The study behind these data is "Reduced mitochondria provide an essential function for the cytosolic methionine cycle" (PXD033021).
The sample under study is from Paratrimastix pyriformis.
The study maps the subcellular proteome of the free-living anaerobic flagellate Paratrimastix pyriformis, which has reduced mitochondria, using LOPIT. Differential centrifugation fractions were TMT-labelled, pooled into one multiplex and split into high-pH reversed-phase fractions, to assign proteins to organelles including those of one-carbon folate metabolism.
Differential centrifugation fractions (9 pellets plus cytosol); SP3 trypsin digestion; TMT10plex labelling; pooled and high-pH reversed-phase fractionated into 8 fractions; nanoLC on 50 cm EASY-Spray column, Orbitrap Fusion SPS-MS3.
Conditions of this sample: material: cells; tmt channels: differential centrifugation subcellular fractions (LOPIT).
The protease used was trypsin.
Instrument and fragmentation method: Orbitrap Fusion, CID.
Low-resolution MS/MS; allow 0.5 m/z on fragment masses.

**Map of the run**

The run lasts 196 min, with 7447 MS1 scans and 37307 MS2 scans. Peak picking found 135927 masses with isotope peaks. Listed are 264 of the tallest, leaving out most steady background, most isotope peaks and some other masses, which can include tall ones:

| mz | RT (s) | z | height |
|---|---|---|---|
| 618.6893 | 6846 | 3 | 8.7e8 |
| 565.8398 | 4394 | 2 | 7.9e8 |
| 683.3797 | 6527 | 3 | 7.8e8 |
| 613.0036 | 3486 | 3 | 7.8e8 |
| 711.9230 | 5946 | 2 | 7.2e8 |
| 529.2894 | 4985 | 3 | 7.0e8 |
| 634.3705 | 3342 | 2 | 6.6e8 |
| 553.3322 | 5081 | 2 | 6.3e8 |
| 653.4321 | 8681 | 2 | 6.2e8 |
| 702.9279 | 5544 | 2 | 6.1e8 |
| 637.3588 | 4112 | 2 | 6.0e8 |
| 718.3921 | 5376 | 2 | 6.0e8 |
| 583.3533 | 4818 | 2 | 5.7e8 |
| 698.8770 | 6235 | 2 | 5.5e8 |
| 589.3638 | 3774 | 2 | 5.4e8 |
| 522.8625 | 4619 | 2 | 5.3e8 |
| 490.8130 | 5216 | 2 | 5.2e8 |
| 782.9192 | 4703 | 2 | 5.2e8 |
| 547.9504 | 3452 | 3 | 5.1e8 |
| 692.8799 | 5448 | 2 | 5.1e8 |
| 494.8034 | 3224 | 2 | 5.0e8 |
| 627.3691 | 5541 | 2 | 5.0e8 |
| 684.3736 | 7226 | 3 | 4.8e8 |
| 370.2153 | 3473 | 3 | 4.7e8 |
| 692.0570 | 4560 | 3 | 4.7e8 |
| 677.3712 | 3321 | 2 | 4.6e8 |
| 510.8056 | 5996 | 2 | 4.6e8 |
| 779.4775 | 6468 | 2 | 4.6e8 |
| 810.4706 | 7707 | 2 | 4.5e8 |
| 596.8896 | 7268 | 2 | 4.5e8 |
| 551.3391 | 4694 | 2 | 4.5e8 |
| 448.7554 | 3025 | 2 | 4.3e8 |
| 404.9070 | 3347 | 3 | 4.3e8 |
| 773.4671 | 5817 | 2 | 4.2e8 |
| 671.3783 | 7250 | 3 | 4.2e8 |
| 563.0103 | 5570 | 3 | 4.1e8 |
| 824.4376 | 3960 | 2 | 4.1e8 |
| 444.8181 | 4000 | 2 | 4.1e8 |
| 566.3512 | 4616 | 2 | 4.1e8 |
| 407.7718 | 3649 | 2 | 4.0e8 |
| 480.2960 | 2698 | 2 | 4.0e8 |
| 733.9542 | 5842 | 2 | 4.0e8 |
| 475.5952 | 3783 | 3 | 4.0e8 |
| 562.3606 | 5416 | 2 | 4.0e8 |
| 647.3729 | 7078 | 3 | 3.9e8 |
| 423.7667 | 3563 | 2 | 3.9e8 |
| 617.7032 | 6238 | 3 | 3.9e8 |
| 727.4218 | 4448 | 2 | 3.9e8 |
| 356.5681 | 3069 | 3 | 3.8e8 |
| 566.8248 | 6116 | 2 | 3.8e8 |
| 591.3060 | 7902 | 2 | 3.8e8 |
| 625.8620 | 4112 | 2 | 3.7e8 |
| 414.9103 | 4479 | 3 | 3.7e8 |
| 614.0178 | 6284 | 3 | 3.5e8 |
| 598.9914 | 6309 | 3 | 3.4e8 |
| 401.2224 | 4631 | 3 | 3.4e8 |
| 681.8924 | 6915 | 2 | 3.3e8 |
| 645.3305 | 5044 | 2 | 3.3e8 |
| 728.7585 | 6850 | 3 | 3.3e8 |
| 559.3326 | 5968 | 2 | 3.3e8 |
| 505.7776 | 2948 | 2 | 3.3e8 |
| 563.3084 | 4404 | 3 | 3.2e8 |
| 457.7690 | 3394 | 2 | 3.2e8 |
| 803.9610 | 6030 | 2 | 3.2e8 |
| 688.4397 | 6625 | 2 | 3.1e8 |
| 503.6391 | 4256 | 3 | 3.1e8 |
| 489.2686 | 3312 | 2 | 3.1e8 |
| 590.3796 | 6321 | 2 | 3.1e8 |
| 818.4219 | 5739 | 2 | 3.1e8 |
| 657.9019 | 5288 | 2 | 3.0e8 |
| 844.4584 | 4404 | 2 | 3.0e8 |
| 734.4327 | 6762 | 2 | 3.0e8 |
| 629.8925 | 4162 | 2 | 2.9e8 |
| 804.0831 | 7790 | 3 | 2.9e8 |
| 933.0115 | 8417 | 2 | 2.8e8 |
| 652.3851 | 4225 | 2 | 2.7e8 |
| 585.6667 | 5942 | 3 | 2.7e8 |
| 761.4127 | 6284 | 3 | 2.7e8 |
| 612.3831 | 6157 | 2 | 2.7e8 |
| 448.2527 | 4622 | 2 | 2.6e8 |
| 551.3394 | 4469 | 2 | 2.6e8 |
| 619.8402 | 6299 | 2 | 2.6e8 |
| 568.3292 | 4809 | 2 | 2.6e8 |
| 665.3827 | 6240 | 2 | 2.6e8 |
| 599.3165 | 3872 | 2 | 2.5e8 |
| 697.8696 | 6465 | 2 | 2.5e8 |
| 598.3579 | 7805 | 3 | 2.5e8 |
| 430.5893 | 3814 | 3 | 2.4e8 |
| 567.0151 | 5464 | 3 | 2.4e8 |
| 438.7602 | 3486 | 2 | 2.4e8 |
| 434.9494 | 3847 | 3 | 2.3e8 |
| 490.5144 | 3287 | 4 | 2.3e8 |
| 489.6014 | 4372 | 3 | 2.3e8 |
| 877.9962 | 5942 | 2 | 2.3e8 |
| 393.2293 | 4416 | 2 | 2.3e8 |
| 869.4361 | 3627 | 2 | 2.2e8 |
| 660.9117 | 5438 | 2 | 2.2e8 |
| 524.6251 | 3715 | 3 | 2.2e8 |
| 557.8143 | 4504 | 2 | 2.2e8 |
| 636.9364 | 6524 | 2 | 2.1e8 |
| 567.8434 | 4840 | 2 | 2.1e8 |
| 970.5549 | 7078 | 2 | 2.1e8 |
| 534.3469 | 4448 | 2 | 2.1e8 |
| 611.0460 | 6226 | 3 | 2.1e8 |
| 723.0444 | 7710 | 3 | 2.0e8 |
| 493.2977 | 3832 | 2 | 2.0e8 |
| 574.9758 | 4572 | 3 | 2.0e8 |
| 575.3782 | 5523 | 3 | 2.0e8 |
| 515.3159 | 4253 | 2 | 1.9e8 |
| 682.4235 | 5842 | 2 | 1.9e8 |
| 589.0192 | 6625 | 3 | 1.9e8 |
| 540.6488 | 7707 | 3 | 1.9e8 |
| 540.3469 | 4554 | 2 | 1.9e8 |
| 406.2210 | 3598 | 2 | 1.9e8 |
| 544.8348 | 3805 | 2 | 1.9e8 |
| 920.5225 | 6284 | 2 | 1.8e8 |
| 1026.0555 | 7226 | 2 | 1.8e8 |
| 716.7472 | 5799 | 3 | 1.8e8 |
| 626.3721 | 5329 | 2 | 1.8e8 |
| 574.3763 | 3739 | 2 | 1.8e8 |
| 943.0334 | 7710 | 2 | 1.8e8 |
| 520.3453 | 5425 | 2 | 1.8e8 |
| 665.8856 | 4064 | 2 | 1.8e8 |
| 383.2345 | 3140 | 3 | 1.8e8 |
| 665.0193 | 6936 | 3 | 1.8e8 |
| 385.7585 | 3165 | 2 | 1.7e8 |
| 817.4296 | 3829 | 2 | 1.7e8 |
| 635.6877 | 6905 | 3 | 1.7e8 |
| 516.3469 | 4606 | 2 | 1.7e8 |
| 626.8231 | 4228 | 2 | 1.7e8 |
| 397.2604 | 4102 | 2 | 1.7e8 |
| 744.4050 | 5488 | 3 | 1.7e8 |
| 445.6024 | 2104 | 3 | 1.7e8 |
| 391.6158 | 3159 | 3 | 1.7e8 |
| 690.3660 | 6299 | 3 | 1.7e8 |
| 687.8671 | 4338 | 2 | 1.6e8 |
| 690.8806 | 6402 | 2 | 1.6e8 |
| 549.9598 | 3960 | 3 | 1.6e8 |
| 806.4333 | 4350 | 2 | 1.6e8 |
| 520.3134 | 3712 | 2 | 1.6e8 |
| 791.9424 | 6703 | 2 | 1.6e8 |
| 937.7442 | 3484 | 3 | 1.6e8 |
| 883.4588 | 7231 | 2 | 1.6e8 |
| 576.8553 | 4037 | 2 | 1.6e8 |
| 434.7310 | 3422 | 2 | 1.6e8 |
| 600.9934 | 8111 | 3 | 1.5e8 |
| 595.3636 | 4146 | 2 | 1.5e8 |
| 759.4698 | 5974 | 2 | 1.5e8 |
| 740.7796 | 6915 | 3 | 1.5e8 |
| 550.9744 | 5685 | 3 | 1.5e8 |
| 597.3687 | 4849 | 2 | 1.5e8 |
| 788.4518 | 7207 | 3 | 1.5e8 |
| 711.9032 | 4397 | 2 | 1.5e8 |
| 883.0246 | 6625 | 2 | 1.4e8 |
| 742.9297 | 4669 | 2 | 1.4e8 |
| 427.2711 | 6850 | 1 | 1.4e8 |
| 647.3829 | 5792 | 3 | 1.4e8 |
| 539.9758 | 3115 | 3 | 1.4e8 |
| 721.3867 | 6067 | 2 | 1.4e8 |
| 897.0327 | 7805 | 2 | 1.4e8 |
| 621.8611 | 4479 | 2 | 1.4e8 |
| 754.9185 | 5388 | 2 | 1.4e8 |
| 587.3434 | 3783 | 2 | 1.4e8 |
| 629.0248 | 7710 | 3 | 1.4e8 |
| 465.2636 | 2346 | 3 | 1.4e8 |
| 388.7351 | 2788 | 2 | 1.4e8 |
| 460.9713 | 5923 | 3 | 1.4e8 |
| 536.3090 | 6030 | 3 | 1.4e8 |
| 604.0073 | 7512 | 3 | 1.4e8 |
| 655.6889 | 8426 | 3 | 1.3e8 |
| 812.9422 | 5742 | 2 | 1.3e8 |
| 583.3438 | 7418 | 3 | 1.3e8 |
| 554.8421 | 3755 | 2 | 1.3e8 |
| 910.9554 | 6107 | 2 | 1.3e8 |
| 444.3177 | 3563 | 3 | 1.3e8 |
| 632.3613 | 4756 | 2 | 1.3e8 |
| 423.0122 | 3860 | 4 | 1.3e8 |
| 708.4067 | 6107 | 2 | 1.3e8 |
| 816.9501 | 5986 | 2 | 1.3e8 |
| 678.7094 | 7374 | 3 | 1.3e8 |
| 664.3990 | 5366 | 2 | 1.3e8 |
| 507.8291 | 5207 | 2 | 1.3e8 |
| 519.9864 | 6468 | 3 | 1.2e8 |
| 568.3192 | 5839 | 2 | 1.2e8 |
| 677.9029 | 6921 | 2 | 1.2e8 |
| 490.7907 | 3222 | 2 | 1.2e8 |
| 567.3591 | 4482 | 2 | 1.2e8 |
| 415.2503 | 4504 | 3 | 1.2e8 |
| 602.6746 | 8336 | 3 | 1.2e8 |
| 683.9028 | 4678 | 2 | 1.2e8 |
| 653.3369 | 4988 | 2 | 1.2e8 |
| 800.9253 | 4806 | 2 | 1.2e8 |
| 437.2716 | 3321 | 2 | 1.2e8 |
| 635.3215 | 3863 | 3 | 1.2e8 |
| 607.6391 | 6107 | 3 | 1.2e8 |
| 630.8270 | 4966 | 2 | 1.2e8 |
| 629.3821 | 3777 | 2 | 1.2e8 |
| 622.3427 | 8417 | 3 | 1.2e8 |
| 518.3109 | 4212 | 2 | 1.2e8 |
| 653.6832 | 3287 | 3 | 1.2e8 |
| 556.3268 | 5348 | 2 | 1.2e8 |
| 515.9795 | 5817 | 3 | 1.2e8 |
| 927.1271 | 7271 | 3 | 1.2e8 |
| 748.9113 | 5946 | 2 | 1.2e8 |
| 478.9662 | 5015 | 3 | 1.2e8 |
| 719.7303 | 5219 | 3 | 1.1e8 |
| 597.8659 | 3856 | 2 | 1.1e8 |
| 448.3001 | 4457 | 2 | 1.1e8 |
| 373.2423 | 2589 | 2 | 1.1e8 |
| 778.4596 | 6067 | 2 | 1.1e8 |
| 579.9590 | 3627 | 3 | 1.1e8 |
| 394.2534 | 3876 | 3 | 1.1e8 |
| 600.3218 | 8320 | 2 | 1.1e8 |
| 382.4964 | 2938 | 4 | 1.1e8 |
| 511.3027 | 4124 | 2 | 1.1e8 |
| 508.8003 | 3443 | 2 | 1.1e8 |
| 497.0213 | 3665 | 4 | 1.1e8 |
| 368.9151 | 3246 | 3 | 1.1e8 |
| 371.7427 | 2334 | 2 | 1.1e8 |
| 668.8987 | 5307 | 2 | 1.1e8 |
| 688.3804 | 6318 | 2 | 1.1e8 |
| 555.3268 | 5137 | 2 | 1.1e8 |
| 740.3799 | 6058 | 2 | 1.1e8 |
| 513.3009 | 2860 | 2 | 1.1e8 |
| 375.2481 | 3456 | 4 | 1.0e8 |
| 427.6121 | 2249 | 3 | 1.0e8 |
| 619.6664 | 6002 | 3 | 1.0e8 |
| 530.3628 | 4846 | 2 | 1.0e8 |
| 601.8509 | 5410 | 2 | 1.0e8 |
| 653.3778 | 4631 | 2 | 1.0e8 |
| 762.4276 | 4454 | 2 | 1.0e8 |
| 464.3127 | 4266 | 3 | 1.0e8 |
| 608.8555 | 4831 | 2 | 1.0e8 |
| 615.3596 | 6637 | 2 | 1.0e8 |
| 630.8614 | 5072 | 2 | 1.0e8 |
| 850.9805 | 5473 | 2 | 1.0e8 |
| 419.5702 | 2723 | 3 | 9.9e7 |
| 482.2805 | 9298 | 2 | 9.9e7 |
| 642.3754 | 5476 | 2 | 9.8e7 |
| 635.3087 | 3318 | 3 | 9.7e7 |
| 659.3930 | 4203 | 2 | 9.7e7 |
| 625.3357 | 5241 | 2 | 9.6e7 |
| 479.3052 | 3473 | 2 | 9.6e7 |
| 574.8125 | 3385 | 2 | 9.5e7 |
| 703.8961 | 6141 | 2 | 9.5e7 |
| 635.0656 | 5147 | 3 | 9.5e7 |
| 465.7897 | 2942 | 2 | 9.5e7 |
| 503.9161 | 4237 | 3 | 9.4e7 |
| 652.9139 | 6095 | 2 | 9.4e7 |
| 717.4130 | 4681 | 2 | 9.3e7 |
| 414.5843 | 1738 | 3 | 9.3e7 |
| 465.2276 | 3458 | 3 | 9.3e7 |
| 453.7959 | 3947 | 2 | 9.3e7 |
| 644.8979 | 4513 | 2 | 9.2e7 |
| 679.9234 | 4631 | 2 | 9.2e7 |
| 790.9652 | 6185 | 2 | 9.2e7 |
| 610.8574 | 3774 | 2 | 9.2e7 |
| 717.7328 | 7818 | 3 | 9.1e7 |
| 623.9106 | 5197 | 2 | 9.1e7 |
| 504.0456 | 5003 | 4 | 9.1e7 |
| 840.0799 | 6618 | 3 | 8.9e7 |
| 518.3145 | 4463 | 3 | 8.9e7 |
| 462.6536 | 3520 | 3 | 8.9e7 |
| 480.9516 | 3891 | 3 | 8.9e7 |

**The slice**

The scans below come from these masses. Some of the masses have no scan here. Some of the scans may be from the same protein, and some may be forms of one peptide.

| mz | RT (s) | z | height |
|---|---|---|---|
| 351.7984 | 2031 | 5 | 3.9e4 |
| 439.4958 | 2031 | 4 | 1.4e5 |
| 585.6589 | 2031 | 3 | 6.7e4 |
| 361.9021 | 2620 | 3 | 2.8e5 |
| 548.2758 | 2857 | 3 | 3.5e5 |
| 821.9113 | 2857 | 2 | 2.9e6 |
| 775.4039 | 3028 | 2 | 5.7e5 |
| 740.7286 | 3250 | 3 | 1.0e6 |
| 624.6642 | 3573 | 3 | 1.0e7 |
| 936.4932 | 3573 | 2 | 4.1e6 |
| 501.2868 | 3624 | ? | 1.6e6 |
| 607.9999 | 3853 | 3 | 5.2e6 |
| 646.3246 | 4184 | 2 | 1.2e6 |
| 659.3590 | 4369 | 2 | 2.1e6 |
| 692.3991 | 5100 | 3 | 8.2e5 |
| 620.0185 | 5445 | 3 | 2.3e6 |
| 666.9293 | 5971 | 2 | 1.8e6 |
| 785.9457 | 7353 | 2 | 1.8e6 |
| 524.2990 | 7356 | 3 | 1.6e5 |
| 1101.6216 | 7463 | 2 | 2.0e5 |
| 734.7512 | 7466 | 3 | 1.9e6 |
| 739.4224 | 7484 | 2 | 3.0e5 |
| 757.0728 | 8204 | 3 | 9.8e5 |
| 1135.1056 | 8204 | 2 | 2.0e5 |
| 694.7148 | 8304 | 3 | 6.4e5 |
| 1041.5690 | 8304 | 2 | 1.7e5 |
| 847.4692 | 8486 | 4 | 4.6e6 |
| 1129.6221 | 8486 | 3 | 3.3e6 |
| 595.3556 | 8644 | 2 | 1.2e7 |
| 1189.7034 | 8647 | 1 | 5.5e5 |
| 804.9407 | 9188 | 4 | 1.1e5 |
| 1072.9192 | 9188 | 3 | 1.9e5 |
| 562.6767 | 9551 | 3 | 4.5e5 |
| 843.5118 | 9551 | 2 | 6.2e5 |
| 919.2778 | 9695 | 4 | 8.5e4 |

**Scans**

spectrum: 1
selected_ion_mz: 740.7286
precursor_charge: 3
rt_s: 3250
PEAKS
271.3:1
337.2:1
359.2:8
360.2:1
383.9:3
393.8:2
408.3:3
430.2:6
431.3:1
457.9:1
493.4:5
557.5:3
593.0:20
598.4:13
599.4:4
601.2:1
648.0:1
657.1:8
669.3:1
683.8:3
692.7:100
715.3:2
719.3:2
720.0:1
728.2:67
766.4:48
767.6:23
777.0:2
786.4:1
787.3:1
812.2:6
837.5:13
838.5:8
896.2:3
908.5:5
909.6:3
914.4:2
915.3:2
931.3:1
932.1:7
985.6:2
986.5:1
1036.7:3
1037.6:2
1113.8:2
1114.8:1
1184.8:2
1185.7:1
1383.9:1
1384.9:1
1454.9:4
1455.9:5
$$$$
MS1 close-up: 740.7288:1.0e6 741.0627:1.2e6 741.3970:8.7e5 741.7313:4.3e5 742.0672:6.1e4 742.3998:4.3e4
Peptide matches:
#1 (tmt)-GAQTQAQAQAQAAPAPAAPSR | 99%
Protein: 3'-5' exonuclease domain-containing protein (PAPYR_2681, A0ABQ8UNW7)
Fragment matches:
- 359.2: y3
- 360.2: y3 isotope
- 383.9: y8++
- 393.8: b6++
- 430.2: y4
- 431.3: y4 isotope
- 557.5: b9++
- 593.0: b10++
- 598.4: y6
- 599.4: y6 isotope
- 657.1: b11++
- 692.7: b12++
- 715.3: b5
- 728.2: b13++
- 766.4: y8
- 767.6: y8 isotope
- 812.2: b15++
- 837.5: y9
- 838.5: y9 isotope
- 896.2: b17++
- 908.5: y10
- 909.6: y10 isotope
- 914.4: b7
- 932.1: y19++
- 985.6: b8
- 986.5: b8 isotope
- 1036.7: y11
- 1037.6: y11 isotope
- 1113.8: b9
- 1114.8: b9 isotope
- 1184.8: b10
- 1185.7: b10 isotope
- 1454.9: b13

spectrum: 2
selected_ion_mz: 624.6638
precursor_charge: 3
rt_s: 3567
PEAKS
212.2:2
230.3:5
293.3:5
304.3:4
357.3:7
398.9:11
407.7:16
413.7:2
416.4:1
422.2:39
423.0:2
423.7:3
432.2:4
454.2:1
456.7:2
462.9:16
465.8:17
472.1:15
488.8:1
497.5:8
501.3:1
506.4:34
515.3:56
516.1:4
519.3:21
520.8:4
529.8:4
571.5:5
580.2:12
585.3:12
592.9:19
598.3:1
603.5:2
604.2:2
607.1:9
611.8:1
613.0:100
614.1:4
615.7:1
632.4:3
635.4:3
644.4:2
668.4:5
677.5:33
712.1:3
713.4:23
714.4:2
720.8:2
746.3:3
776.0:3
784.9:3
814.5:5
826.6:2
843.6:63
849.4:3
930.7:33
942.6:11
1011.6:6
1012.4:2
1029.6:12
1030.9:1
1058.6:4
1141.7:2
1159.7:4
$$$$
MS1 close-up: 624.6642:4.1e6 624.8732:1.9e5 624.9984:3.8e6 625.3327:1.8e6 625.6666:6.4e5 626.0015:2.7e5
Peptide matches:
#1 (tmt)-NQLQTQSPNISQER | 99%
Protein: Histidine kinase (PAPYR_703, A0ABQ8UZ95)
Fragment matches:
- 304.3: y2
- 407.7: b5++
- 422.2: y7++
- 432.2: y3
- 456.7: y8-H2O++
- 465.8: y8++
- 472.1: b2 or b6++
- 506.4: b7-H2O++
- 515.3: b7++
- 519.3: y4
- 520.8: y9-H2O++
- 529.8: y9++
- 571.5: y10-H2O++
- 580.2: y10++
- 585.3: b3
- 632.4: y5
- 635.4: y11-H2O++
- 668.4: b10-H2O++
- 677.5: b10++
- 712.1: b11-H2O++
- 713.4: b4
- 714.4: b4 isotope
- 720.8: b11++
- 746.3: y6
- 776.0: b12-H2O++
- 784.9: b12++
- 814.5: b5
- 843.6: y7
- 849.4: b13++
- 930.7: y8
- 942.6: b6
- 1011.6: b7-H2O
- 1012.4: b7-H2O isotope
- 1029.6: b7
- 1058.6: y9
- 1159.7: y10

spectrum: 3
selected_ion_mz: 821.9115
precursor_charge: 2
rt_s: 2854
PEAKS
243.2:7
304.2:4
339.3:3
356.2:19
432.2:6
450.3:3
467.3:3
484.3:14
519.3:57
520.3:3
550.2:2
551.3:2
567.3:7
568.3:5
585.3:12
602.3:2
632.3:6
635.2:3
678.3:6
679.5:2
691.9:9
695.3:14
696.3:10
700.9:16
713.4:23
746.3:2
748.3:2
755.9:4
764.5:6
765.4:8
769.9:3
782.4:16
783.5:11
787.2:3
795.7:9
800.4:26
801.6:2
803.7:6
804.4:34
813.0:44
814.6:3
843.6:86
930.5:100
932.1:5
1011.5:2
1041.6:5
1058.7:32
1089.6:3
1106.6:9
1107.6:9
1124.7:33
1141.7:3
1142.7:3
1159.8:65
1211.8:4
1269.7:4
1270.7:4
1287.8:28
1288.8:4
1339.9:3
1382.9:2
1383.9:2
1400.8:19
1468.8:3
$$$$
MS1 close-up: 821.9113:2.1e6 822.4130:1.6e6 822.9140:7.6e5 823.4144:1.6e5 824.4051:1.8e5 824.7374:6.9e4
Against scan 2, this peptide measures about 229.16 Da lighter. Recurring here: that scan's y3, y4, y5, y6, y7, y8, y9 and y10. Moved by the same mass: scan 2's b3 to 356.2, b4 to 484.3, b5 to 585.3, b6 to 713.4, b7 to 800.4.
Peptide matches:
#1 NQLQTQSPNISQER | 99%
Protein: Histidine kinase (PAPYR_703, A0ABQ8UZ95)
Fragment matches:
- 243.2: b2
- 304.2: y2
- 339.3: b3-NH3
- 356.2: b3
- 432.2: y3
- 467.3: b4-NH3
- 484.3: b4
- 519.3: y4
- 520.3: y4 isotope
- 567.3: b5-H2O
- 585.3: b5
- 632.3: y5
- 691.9: y12-H2O++
- 695.3: b6-H2O
- 700.9: y12++
- 713.4: b6
- 746.3: y6
- 765.4: y13++
- 782.4: b7-H2O
- 800.4: b7
- 801.6: b7 isotope
- 813.0: precursor-H2O++
- 843.6: y7
- 930.5: y8
- 1011.5: b9
- 1041.6: y9-NH3
- 1058.7: y9
- 1106.6: b10-H2O
- 1107.6: b10-NH3
- 1124.7: b10
- 1141.7: y10-H2O
- 1159.8: y10
- 1211.8: b11
- 1269.7: y11-H2O
- 1287.8: y11
- 1288.8: y11 isotope
- 1339.9: b12
- 1382.9: y12-H2O
- 1400.8: y12
- 1468.8: b13

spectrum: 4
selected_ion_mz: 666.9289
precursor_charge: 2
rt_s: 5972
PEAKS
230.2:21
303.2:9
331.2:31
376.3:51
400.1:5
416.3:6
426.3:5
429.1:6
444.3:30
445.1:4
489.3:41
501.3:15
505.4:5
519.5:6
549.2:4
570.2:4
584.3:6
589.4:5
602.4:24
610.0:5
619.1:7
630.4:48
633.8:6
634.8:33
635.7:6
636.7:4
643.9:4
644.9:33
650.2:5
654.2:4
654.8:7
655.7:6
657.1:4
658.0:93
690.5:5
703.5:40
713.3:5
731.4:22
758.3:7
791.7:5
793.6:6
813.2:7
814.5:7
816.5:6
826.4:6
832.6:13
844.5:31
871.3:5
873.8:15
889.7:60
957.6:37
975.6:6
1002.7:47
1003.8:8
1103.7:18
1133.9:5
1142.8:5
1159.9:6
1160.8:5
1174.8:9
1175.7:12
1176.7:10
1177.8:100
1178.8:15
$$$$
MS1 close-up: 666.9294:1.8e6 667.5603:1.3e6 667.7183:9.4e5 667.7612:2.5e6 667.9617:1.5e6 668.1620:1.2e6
Peptide matches:
#1 (tmt)-TLGETLLK(tmt) | 99%
Protein: Proteasome-associated protein ECM29 (PAPYR_4887, A0ABQ8UJV9)
Fragment matches:
- 303.2: a1
- 331.2: b1
- 376.3: y1
- 416.3: a2
- 426.3: b2-H2O
- 444.3: b2
- 445.1: b2 isotope
- 489.3: y2
- 501.3: b3
- 602.4: y3
- 630.4: b4
- 658.0: precursor-H2O++
- 703.5: y4
- 713.3: b5-H2O
- 731.4: b5
- 814.5: y5-H2O
- 816.5: a6
- 832.6: y5
- 844.5: b6
- 889.7: y6
- 957.6: b7
- 1002.7: y7
- 1003.8: y7 isotope

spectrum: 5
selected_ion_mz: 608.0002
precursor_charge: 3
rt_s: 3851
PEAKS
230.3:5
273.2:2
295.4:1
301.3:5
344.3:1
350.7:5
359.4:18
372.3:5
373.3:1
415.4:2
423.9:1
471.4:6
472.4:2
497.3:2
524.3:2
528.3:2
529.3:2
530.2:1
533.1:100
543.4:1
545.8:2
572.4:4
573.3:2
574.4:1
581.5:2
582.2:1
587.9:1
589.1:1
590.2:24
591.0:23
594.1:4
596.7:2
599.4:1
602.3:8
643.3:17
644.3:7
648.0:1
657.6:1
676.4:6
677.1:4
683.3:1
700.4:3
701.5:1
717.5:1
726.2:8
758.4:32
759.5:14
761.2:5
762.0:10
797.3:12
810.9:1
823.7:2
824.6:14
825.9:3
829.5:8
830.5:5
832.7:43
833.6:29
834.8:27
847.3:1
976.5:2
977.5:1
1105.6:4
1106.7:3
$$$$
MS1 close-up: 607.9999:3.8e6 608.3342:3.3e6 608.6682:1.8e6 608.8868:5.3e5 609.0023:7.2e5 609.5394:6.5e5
Peptide matches:
#1 (tmt)-AAVGDDAFEQGK(tmt)R | 99%
Protein: Glycoside-Pentoside-Hexuronide:Cation Symporter (MFS) (PAPYR_945, A0ABQ8UY63)
Fragment matches:
- 273.2: a1
- 301.3: b1
- 359.4: y4++
- 372.3: b2
- 373.3: b2 isotope
- 471.4: b3
- 472.4: b3 isotope
- 533.1: y7++
- 572.4: y3-NH3
- 573.3: y3-NH3 isotope
- 581.5: y8-H2O++
- 590.2: y8++
- 602.3: precursor-H2O+++
- 643.3: b5
- 644.3: b5 isotope
- 676.4: y10++
- 700.4: y4-NH3
- 701.5: y4-NH3 isotope
- 726.2: y11++
- 758.4: b6
- 759.5: b6 isotope
- 824.6: b12++
- 829.5: b7
- 830.5: b7 isotope
- 976.5: b8
- 1105.6: b9
- 1106.7: b9 isotope

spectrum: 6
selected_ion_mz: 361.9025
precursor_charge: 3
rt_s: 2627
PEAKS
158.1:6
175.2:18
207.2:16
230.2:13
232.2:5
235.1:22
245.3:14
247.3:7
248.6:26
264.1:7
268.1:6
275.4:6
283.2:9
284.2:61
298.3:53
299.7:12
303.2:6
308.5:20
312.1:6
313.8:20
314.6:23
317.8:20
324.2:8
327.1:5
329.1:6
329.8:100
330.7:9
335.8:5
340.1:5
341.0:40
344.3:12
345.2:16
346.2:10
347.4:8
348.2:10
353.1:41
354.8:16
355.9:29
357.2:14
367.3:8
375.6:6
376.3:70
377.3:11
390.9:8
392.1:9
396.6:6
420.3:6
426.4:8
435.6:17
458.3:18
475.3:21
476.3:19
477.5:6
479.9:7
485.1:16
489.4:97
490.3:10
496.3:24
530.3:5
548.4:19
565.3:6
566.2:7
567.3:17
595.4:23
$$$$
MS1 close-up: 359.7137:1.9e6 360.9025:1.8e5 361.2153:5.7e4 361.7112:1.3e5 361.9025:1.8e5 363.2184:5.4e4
Peptide matches: none found

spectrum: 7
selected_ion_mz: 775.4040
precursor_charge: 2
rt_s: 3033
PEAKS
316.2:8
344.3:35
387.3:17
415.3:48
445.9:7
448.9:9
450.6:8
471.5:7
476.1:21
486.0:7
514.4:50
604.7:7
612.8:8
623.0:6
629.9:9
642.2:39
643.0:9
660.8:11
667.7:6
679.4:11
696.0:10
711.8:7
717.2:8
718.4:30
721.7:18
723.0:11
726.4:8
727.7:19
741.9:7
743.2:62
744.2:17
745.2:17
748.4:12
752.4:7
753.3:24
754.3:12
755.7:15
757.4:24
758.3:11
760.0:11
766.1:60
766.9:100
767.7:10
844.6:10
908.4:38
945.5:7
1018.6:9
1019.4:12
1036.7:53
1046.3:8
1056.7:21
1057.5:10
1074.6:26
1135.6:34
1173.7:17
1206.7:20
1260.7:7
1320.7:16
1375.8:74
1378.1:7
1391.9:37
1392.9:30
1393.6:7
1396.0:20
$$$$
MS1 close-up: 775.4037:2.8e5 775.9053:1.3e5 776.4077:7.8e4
Peptide matches:
#1 (tmt)-NAVQTTTEVSDR | 99%
Protein: Glycoside-Pentoside-Hexuronide:Cation Symporter (MFS) (PAPYR_945, A0ABQ8UY63)
Fragment matches:
- 316.2: a1
- 344.3: b1
- 387.3: a2
- 415.3: b2
- 445.9: y8-H2O++
- 476.1: y4
- 514.4: b3
- 642.2: b4
- 643.0: b4 isotope
- 726.4: b5-NH3
- 743.2: b5
- 744.2: b5 isotope
- 766.9: precursor-H2O++
- 844.6: b6
- 908.4: y8
- 945.5: b7
- 1018.6: y9-H2O
- 1019.4: y9-NH3
- 1036.7: y9
- 1056.7: b8-H2O
- 1074.6: b8
- 1135.6: y10
- 1173.7: b9
- 1206.7: y11
- 1260.7: b10
- 1375.8: b11

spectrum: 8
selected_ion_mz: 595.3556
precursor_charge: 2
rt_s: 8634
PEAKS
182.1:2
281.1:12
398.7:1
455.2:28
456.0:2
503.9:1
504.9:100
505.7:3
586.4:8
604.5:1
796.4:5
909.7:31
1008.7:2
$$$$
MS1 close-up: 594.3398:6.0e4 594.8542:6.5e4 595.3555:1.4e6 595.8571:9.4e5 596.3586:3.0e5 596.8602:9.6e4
Peptide matches:
#1 (tmt)-ENLPLIVY | 99%
Protein: Dolichol-phosphate mannosyltransferase subunit 1 (PAPYR_4204, A0ABQ8UKS7)
Fragment matches:
- 182.1: y1
- 281.1: y2
- 455.2: b2-H2O
- 604.5: y5
- 796.4: b5
- 909.7: b6
- 1008.7: b7

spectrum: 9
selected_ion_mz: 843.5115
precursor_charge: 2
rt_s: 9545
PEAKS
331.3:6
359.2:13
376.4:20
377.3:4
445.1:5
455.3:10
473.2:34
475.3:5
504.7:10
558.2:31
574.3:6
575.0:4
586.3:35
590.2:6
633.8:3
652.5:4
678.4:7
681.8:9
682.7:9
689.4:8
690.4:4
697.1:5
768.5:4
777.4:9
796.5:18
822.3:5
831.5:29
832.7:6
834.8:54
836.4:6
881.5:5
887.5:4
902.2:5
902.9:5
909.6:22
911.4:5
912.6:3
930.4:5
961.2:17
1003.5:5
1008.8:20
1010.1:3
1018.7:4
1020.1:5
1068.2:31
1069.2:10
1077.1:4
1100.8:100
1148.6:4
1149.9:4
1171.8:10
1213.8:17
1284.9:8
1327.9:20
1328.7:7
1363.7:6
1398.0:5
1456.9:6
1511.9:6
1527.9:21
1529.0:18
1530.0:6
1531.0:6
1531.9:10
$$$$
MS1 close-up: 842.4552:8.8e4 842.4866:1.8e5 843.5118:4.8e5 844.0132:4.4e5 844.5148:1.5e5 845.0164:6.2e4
Compared with scan 8, the neutral mass is about 496.31 Da heavier. The peaks in common include scan 8's b5, b6 and b7. Moved by the same mass: that scan's y1 to 678.4 (y5 here), y2 to 777.4 (y6 here), y5 to 1100.8 (y9 here).
Peptide matches:
#1 (tmt)-ENLPLIVYLLNR | 99%
Protein: Dolichol-phosphate mannosyltransferase subunit 1 (PAPYR_4204, A0ABQ8UKS7)
Fragment matches:
- 331.3: a1
- 359.2: b1
- 455.3: b2-H2O
- 473.2: b2
- 558.2: a3
- 586.3: b3
- 678.4: y5
- 768.5: a5
- 777.4: y6
- 796.5: b5
- 834.8: precursor-H2O++
- 909.6: b6
- 1003.5: y8
- 1008.8: b7
- 1100.8: y9
- 1171.8: b8
- 1213.8: y10
- 1284.9: b9
- 1327.9: y11
- 1328.7: y11 isotope
- 1398.0: b10
- 1511.9: b11

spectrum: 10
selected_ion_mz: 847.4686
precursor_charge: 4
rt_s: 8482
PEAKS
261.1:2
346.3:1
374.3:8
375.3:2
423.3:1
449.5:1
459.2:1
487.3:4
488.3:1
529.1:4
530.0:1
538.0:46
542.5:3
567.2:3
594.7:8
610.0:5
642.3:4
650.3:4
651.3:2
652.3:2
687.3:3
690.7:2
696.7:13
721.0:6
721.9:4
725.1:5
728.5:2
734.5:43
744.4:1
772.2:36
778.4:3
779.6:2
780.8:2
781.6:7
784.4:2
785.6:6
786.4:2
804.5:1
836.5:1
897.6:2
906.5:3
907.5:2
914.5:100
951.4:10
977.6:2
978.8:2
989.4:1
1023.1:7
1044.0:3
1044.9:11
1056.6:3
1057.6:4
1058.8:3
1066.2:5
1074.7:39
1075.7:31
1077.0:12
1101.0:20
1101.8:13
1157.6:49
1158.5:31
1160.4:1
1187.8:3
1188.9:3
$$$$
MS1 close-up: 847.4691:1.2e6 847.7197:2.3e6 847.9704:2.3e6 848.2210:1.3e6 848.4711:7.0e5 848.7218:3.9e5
Peptide matches:
#1 (tmt)-SAPAIDLWK(tmt)EEQPYIIPAQQLNTFR | 99%
Protein: Histidine kinase (PAPYR_703, A0ABQ8UZ95)
Fragment matches:
- 538.0: y9++
- 650.3: y5
- 651.3: y5 isotope
- 721.0: b9++
- 778.4: y6
- 779.6: y6 isotope
- 784.4: b6
- 785.6: b10++
- 906.5: y7
- 1044.0: b14++
- 1056.6: y9-H2O
- 1057.6: y9-NH3
- 1074.7: y9
- 1075.7: y9 isotope
- 1101.0: b15++
- 1157.6: b16++
- 1187.8: y10

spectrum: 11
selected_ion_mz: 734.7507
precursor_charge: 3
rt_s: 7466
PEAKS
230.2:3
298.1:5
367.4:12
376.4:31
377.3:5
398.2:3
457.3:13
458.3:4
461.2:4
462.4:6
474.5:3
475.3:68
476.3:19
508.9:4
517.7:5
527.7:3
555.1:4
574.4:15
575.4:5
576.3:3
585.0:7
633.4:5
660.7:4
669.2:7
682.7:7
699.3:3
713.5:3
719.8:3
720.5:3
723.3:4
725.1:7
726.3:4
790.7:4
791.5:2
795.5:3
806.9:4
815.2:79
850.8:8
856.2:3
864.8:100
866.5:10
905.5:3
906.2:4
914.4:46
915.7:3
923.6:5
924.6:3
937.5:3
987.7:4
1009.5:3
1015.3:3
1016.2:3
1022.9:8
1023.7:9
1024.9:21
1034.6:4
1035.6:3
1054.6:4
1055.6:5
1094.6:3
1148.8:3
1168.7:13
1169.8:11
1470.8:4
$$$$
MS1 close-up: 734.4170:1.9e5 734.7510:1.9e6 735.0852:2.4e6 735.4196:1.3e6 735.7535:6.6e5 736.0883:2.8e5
Peptide matches:
#1 (tmt)-QVPQLQMNPAEYVVK(tmt) | 99%
Protein: Histidine kinase (PAPYR_703, A0ABQ8UZ95)
Fragment matches:
- 376.4: y1
- 377.3: y1 isotope
- 457.3: b2
- 458.3: b2 isotope
- 475.3: y2
- 476.3: y2 isotope
- 574.4: y3
- 575.4: y3 isotope
- 585.0: b8++
- 633.4: b9++
- 720.5: y4-NH3
- 795.5: b5
- 815.2: b12++
- 864.8: b13++
- 866.5: y5
- 914.4: b14++
- 923.6: b6
- 924.6: b6 isotope
- 937.5: y6
- 1034.6: y7
- 1035.6: y7 isotope
- 1054.6: b7
- 1148.8: y8
- 1168.7: b8
- 1169.8: b8 isotope

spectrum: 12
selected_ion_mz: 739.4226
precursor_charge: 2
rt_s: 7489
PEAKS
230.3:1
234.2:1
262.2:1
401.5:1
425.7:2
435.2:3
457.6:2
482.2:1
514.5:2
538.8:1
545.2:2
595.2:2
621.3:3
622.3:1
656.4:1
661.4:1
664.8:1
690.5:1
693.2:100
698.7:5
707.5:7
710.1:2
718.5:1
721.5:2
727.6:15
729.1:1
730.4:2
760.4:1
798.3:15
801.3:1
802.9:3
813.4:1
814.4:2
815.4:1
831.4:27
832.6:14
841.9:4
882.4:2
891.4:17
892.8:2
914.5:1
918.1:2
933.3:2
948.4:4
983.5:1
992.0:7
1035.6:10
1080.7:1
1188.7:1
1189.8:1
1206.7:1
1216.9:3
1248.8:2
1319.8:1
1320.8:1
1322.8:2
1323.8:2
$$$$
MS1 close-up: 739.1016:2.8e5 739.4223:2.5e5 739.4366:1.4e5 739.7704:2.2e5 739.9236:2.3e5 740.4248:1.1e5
Peptide matches:
#1 (tmt)-PAFGSAFSLVPR | 60%
Protein: dihydropyrimidinase (PAPYR_3271, A0ABQ8UQ69), if the peptide is right
Fragment matches:
- 545.2: b3

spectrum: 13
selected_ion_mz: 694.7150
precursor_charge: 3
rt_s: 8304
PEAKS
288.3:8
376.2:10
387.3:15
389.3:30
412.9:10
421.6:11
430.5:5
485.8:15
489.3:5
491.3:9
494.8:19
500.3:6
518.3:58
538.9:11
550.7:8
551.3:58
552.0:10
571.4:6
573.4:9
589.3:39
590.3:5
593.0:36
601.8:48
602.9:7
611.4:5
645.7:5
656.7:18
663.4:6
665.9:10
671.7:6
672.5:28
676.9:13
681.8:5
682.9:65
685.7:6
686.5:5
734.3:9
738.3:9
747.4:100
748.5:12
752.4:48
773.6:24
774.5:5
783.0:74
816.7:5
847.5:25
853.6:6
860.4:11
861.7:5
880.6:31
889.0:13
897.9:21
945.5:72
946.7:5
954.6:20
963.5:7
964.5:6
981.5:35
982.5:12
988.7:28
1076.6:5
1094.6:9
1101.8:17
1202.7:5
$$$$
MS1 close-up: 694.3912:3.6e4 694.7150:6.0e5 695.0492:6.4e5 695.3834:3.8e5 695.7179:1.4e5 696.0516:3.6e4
Peptide matches:
#1 (tmt)-ITEVTSQLTQYAETIR | 99%
Protein: Zinc finger protein DZIP1 (PAPYR_6744, A0ABQ8UIG6)
Fragment matches:
- 288.3: y2
- 389.3: y3
- 491.3: y8++
- 500.3: y4-H2O
- 518.3: y4
- 538.9: y9-H2O++
- 551.3: b8++
- 571.4: y5-H2O
- 573.4: b3
- 589.3: y5
- 590.3: y5 isotope
- 593.0: b9-H2O++
- 601.8: b9++
- 665.9: b10++
- 672.5: b4
- 747.4: b11++
- 752.4: y6
- 773.6: b5
- 774.5: b5 isotope
- 783.0: b12++
- 847.5: b13++
- 860.4: b6
- 880.6: y7
- 889.0: b14-H2O++
- 897.9: b14++
- 945.5: b15-H2O++
- 954.6: b15++
- 963.5: y8-H2O
- 981.5: y8
- 982.5: y8 isotope
- 988.7: b7
- 1076.6: y9-H2O
- 1094.6: y9
- 1101.8: b8
- 1202.7: b9

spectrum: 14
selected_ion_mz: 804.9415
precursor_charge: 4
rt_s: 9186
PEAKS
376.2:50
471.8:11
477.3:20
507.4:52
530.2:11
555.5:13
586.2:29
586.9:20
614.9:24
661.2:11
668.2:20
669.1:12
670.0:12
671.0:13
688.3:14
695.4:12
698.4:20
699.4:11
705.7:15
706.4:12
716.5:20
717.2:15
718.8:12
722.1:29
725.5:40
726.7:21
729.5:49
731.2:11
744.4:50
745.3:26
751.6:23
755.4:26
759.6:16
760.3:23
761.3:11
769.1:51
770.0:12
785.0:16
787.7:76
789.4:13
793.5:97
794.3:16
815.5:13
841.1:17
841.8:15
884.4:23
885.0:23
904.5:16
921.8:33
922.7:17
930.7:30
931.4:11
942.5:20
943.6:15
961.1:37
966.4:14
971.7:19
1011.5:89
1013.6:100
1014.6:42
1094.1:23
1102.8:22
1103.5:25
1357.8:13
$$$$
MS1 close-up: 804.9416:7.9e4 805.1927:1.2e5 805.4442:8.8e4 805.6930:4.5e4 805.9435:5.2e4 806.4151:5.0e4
Peptide matches:
#1 (tmt)-LLQGGPFAPSC(cam)PLLSPPGAALGAAGTPGVASR | 90%
Protein: 3'-5' exonuclease domain-containing protein (PAPYR_2681, A0ABQ8UNW7)
Fragment matches:
- 507.4: b8++
- 586.2: y6
- 698.4: b5
- 699.4: b5 isotope
- 725.5: y17++
- 744.4: y8
- 745.3: y8 isotope
- 769.1: y18++
- 815.5: y9
- 930.7: y21++
- 942.5: b7
- 1013.6: b8
- 1014.6: b8 isotope
- 1102.8: y24++
- 1357.8: b11

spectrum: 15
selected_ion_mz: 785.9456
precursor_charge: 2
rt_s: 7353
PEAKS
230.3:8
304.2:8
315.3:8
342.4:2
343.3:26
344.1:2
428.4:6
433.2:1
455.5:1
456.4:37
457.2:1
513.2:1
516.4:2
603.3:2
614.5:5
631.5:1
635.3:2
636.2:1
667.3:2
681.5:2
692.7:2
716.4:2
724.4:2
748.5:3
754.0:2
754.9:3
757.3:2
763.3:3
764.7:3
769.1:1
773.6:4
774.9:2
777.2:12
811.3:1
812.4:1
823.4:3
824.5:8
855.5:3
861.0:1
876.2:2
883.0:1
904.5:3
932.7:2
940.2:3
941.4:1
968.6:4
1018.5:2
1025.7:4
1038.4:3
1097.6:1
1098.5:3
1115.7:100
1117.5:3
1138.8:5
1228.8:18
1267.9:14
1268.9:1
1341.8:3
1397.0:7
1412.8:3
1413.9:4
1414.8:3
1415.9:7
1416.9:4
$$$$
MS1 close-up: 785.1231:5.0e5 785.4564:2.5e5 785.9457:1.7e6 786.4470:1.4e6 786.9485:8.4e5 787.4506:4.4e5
Peptide matches:
#1 (tmt)-LIPNGMLGIEER | 99%
Protein: dihydropyrimidinase (PAPYR_3271, A0ABQ8UQ69)
Fragment matches:
- 304.2: y2
- 315.3: a1
- 343.3: b1
- 428.4: a2
- 456.4: b2
- 457.2: b2 isotope
- 603.3: y5
- 777.2: precursor-H2O++
- 855.5: b6
- 904.5: y8
- 968.6: b7
- 1025.7: b8
- 1098.5: y10-NH3
- 1115.7: y10
- 1138.8: b9
- 1228.8: y11
- 1267.9: b10
- 1268.9: b10 isotope
- 1397.0: b11

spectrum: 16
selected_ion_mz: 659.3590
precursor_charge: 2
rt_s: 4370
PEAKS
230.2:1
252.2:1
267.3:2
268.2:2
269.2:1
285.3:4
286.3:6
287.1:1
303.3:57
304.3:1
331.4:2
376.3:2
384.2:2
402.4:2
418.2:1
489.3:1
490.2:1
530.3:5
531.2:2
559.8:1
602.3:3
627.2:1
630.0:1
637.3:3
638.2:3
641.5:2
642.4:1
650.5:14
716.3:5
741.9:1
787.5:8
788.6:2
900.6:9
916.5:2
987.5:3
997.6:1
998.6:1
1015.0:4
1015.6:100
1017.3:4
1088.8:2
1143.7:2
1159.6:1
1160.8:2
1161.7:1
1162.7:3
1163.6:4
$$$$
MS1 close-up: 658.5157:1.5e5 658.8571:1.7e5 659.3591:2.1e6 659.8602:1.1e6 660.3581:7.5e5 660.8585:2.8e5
Peptide matches:
#1 (tmt)-TAQWAIDQR | 99%
Protein: 3'-5' exonuclease domain-containing protein (PAPYR_2681, A0ABQ8UNW7)
Fragment matches:
- 285.3: y2-H2O
- 286.3: y2-NH3
- 303.3: y2 or a1
- 402.4: b2
- 530.3: b3
- 531.2: b3 isotope
- 602.3: y5
- 650.5: precursor-H2O++
- 716.3: b4
- 787.5: b5
- 900.6: b6
- 916.5: y7
- 1015.6: b7
- 1143.7: b8

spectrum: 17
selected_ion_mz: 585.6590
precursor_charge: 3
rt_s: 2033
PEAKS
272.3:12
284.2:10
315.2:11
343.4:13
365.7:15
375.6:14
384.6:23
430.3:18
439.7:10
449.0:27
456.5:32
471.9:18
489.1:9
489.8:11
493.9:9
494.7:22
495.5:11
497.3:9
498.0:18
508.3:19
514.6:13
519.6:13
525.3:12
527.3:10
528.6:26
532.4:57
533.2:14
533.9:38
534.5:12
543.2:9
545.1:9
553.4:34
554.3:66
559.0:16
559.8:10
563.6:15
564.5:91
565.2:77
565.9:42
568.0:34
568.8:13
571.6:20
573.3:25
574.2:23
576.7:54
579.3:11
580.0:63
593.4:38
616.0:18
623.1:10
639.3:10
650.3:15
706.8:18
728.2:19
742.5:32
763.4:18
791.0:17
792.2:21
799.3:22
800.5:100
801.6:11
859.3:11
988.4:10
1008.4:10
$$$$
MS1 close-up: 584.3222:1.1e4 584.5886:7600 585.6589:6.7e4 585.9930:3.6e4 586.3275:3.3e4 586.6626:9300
Peptide matches:
#1 (tmt)-LLHHEEQNPRPR | 99%
Protein: Proteasome-associated protein ECM29 (PAPYR_4887, A0ABQ8UJV9)
Fragment matches:
- 272.3: y2
- 315.2: a1
- 343.4: b1
- 365.7: b4++
- 384.6: y6++
- 430.3: b5++
- 449.0: y7++
- 456.5: b2
- 494.7: b6++
- 508.3: y4-NH3
- 525.3: y4
- 559.0: b7++
- 565.2: a3
- 580.0: precursor-H2O+++
- 593.4: b3
- 616.0: b8++
- 639.3: y5
- 650.3: y10++
- 706.8: y11++
- 742.5: b10++
- 791.0: b11++
- 988.4: b6

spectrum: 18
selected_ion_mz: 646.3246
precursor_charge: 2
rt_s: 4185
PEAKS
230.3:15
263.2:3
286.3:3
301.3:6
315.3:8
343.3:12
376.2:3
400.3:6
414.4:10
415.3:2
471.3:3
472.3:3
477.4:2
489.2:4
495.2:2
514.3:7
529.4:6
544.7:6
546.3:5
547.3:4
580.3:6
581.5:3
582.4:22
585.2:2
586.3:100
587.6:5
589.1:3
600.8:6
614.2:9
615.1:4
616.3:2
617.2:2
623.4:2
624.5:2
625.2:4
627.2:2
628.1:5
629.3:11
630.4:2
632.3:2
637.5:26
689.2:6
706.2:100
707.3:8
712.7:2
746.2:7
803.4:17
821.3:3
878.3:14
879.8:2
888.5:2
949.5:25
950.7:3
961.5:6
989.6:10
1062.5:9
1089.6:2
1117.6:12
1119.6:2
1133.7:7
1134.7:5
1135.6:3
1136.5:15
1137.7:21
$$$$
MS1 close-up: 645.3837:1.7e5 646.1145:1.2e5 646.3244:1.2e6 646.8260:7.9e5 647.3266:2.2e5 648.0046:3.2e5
Peptide matches:
#1 (tmt)-LAGDC(cam)GWQR | 99%
Protein: 3'-5' exonuclease domain-containing protein (PAPYR_2681, A0ABQ8UNW7)
Fragment matches:
- 286.3: y2-NH3
- 315.3: a1
- 343.3: b1
- 414.4: b2
- 415.3: b2 isotope
- 489.2: y3
- 529.4: y4-NH3
- 546.3: y4
- 586.3: b4
- 637.5: precursor-H2O++
- 689.2: y5-NH3
- 706.2: y5
- 707.3: y5 isotope
- 746.2: b5
- 803.4: b6
- 821.3: y6
- 878.3: y7
- 949.5: y8
- 961.5: a7
- 989.6: b7
- 1117.6: b8

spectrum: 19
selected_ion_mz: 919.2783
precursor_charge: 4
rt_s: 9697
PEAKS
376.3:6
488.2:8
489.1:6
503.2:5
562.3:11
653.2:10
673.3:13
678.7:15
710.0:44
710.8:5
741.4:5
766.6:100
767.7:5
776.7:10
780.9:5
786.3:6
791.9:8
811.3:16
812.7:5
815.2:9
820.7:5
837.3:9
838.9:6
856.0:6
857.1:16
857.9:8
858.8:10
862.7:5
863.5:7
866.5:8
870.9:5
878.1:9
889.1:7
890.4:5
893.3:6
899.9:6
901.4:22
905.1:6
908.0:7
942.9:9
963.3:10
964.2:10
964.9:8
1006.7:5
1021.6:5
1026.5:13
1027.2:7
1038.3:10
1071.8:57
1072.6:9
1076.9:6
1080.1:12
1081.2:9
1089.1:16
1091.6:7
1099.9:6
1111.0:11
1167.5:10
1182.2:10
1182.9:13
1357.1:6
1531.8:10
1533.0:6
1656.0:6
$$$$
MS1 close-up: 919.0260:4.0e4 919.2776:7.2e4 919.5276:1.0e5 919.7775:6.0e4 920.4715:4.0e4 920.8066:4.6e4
Peptide matches:
#1 (tmt)-WQLVHLEGLLLPPTGPAPAPAATQQALGQSLLR via the M+1 peak | 90%
Protein: 3'-5' exonuclease domain-containing protein (PAPYR_2681, A0ABQ8UNW7)
Fragment matches:
- 488.2: y4
- 653.2: b9++
- 673.3: y6
- 710.0: b10++
- 766.6: b11++
- 786.3: y7
- 811.3: y16++
- 815.2: b12++
- 863.5: b13++
- 893.3: b5
- 942.9: b15++
- 1006.7: b6
- 1026.5: b17++
- 1071.8: y22++
- 1111.0: b19++
- 1531.8: b11
- 1533.0: b11 isotope

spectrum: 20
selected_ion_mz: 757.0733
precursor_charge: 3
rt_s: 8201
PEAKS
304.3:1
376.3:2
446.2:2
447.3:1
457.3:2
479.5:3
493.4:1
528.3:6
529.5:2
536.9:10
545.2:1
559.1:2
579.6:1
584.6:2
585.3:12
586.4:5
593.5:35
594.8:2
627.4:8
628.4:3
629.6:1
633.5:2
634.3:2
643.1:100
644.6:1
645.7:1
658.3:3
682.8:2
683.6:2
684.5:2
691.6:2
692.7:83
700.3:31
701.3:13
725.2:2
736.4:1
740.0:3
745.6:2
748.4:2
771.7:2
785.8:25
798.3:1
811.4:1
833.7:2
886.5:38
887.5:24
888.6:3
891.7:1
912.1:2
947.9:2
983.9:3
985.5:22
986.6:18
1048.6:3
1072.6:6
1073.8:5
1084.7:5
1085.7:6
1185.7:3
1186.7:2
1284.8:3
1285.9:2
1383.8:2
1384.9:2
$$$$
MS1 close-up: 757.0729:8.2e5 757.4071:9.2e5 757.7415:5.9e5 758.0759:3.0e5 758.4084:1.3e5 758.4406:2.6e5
Peptide matches:
#1 (tmt)-GAVAVGSDADLVVWDPALER | 99%
Protein: dihydropyrimidinase (PAPYR_3271, A0ABQ8UQ69)
Fragment matches:
- 457.3: b3
- 528.3: b4
- 536.9: b10++
- 585.3: y5
- 586.4: y5 isotope
- 593.5: b11++
- 627.4: b5
- 628.4: b5 isotope
- 643.1: b12++
- 692.7: y12++ or b13++
- 700.3: y6
- 701.3: y6 isotope
- 785.8: b14++
- 886.5: y7 or b8
- 985.5: y8
- 1072.6: b10
- 1073.8: b10 isotope
- 1084.7: y9
- 1185.7: b11
- 1186.7: b11 isotope
- 1284.8: b12
- 1285.9: b12 isotope

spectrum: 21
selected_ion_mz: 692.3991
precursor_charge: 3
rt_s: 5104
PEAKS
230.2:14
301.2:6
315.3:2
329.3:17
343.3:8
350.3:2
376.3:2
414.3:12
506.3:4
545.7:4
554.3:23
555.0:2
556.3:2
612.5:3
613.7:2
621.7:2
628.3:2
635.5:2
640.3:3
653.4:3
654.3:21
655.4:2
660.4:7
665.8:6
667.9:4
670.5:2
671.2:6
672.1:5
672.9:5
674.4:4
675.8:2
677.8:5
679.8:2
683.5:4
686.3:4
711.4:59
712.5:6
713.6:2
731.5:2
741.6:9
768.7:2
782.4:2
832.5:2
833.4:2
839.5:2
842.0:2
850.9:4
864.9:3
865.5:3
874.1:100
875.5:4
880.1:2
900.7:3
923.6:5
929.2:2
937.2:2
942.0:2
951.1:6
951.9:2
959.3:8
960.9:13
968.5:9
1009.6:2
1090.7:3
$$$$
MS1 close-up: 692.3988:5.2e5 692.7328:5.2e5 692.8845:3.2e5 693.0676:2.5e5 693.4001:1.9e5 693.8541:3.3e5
Peptide matches:
#1 (tmt)-VPIDGAGEPIRPAPTVTR | 98%
Protein: 3'-5' exonuclease domain-containing protein (PAPYR_2681, A0ABQ8UNW7)
Fragment matches:
- 301.2: a1
- 329.3: b1
- 554.3: y10++
- 654.3: b4
- 655.4: b4 isotope
- 667.9: b11++
- 711.4: b5 or y14++
- 741.6: y7
- 850.9: b15++
- 874.1: y17++
- 900.7: b16++
- 951.1: b17++
- 968.5: b8

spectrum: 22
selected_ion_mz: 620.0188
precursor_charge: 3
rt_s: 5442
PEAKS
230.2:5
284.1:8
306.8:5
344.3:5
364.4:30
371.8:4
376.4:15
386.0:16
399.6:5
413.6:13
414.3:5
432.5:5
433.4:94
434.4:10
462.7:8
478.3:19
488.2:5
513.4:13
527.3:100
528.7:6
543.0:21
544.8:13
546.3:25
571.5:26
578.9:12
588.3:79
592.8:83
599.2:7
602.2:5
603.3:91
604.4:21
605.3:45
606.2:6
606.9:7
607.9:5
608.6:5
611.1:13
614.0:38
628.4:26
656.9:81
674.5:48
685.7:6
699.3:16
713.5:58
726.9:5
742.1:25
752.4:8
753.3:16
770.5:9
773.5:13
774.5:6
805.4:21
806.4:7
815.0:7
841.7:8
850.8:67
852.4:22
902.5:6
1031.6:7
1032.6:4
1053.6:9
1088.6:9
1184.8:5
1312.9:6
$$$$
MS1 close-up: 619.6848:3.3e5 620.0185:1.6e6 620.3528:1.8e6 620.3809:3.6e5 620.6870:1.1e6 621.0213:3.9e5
Peptide matches:
#1 (tmt)-RPWTPGEMAGLGK(tmt) | 99%
Protein: Uncharacterized protein (PAPYR_3657, A0ABQ8UM59)
Fragment matches:
- 376.4: y1
- 386.0: b4++ or b1
- 433.4: y2
- 462.7: b6++
- 527.3: b7++
- 544.8: y9++
- 546.3: y3
- 592.8: b8++
- 603.3: y4
- 604.4: y4 isotope
- 614.0: precursor-H2O+++
- 628.4: b9++
- 656.9: b10++
- 674.5: y5
- 713.5: b11++
- 742.1: b12++
- 752.4: b4-H2O
- 753.3: b4-NH3
- 770.5: b4
- 805.4: y6
- 806.4: y6 isotope
- 1053.6: b7
- 1088.6: y9

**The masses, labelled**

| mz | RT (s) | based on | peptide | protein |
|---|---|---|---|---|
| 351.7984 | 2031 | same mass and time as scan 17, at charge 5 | (tmt)-LLHHEEQNPRPR | Proteasome-associated protein ECM29 (A0ABQ8UJV9) |
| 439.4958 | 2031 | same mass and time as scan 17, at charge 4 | (tmt)-LLHHEEQNPRPR | Proteasome-associated protein ECM29 (A0ABQ8UJV9) |
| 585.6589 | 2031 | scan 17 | (tmt)-LLHHEEQNPRPR | Proteasome-associated protein ECM29 (A0ABQ8UJV9) |
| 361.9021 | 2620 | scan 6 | unlabelled | - |
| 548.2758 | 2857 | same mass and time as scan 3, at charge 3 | NQLQTQSPNISQER | Histidine kinase (A0ABQ8UZ95) |
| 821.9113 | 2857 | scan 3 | NQLQTQSPNISQER | Histidine kinase (A0ABQ8UZ95) |
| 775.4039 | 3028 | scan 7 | (tmt)-NAVQTTTEVSDR | Glycoside-Pentoside-Hexuronide:Cation Symporter (MFS) (A0ABQ8UY63) |
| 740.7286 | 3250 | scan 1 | (tmt)-GAQTQAQAQAQAAPAPAAPSR | 3'-5' exonuclease domain-containing protein (A0ABQ8UNW7) |
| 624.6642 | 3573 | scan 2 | (tmt)-NQLQTQSPNISQER | Histidine kinase (A0ABQ8UZ95) |
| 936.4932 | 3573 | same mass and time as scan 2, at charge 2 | (tmt)-NQLQTQSPNISQER | Histidine kinase (A0ABQ8UZ95) |
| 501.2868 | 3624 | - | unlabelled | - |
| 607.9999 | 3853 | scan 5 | (tmt)-AAVGDDAFEQGK(tmt)R | Glycoside-Pentoside-Hexuronide:Cation Symporter (MFS) (A0ABQ8UY63) |
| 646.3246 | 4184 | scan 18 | (tmt)-LAGDC(cam)GWQR | 3'-5' exonuclease domain-containing protein (A0ABQ8UNW7) |
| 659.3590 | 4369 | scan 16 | (tmt)-TAQWAIDQR | 3'-5' exonuclease domain-containing protein (A0ABQ8UNW7) |
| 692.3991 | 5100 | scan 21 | (tmt)-VPIDGAGEPIRPAPTVTR | 3'-5' exonuclease domain-containing protein (A0ABQ8UNW7) |
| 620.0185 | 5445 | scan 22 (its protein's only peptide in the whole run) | (tmt)-RPWTPGEMAGLGK(tmt) | Uncharacterized protein (A0ABQ8UM59) (rests on one peptide) |
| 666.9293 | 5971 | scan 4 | (tmt)-TLGETLLK(tmt) | Proteasome-associated protein ECM29 (A0ABQ8UJV9) |
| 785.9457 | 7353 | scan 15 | (tmt)-LIPNGMLGIEER | dihydropyrimidinase (A0ABQ8UQ69) |
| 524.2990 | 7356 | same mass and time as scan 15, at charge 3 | (tmt)-LIPNGMLGIEER | dihydropyrimidinase (A0ABQ8UQ69) |
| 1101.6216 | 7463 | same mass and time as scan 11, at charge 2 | (tmt)-QVPQLQMNPAEYVVK(tmt) | Histidine kinase (A0ABQ8UZ95) |
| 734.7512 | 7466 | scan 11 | (tmt)-QVPQLQMNPAEYVVK(tmt) | Histidine kinase (A0ABQ8UZ95) |
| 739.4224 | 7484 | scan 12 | (tmt)-PAFGSAFSLVPR (uncertain) | dihydropyrimidinase (A0ABQ8UQ69), if the peptide is right |
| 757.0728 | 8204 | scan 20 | (tmt)-GAVAVGSDADLVVWDPALER | dihydropyrimidinase (A0ABQ8UQ69) |
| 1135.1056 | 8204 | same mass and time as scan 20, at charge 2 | (tmt)-GAVAVGSDADLVVWDPALER | dihydropyrimidinase (A0ABQ8UQ69) |
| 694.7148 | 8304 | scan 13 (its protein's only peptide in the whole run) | (tmt)-ITEVTSQLTQYAETIR | Zinc finger protein DZIP1 (A0ABQ8UIG6) (rests on one peptide) |
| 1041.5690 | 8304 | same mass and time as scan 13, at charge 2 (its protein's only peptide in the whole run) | (tmt)-ITEVTSQLTQYAETIR | Zinc finger protein DZIP1 (A0ABQ8UIG6) (rests on one peptide) |
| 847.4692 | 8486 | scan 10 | (tmt)-SAPAIDLWK(tmt)EEQPYIIPAQQLNTFR | Histidine kinase (A0ABQ8UZ95) |
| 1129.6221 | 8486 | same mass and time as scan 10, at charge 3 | (tmt)-SAPAIDLWK(tmt)EEQPYIIPAQQLNTFR | Histidine kinase (A0ABQ8UZ95) |
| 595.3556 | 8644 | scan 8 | (tmt)-ENLPLIVY | Dolichol-phosphate mannosyltransferase subunit 1 (A0ABQ8UKS7) |
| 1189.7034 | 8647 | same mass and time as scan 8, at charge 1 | (tmt)-ENLPLIVY | Dolichol-phosphate mannosyltransferase subunit 1 (A0ABQ8UKS7) |
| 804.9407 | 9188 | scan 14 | (tmt)-LLQGGPFAPSC(cam)PLLSPPGAALGAAGTPGVASR | 3'-5' exonuclease domain-containing protein (A0ABQ8UNW7) |
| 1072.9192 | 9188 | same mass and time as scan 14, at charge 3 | (tmt)-LLQGGPFAPSC(cam)PLLSPPGAALGAAGTPGVASR | 3'-5' exonuclease domain-containing protein (A0ABQ8UNW7) |
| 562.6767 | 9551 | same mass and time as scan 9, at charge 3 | (tmt)-ENLPLIVYLLNR | Dolichol-phosphate mannosyltransferase subunit 1 (A0ABQ8UKS7) |
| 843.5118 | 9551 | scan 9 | (tmt)-ENLPLIVYLLNR | Dolichol-phosphate mannosyltransferase subunit 1 (A0ABQ8UKS7) |
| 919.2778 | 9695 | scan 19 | (tmt)-WQLVHLEGLLLPPTGPAPAPAATQQALGQSLLR via the M+1 peak | 3'-5' exonuclease domain-containing protein (A0ABQ8UNW7) |

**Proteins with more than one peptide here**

- Scans 1, 14, 16, 18, 19 and 21: 6 peptides of 3'-5' exonuclease domain-containing protein (PAPYR_2681, A0ABQ8UNW7). These scans cover residues 171-179, 657-688, 798-806, 1768-1788, 2153-2185 and 2391-2408 of its 2541 residues.
- Scans 2, 3, 10 and 11: 3 peptides of Histidine kinase (PAPYR_703, A0ABQ8UZ95). These scans cover residues 144-172 and 387-411 of its 2527 residues.
- Scans 4 and 17: 2 peptides of Proteasome-associated protein ECM29 (PAPYR_4887, A0ABQ8UJV9). These scans cover residues 256-263 and 1916-1927 of its 2239 residues.
- Scans 5 and 7: 2 peptides of Glycoside-Pentoside-Hexuronide:Cation Symporter (MFS) (PAPYR_945, A0ABQ8UY63). These scans cover residues 331-343 and 490-501 of its 514 residues.
- Scans 8 and 9: 2 peptides of Dolichol-phosphate mannosyltransferase subunit 1 (PAPYR_4204, A0ABQ8UKS7). These scans cover residues 15-26 of its 251 residues.
- Scans 15 and 20: 2 peptides of dihydropyrimidinase (PAPYR_3271, A0ABQ8UQ69). These scans cover residues 388-399 and 437-456 of its 539 residues. Scan 12 may belong here too.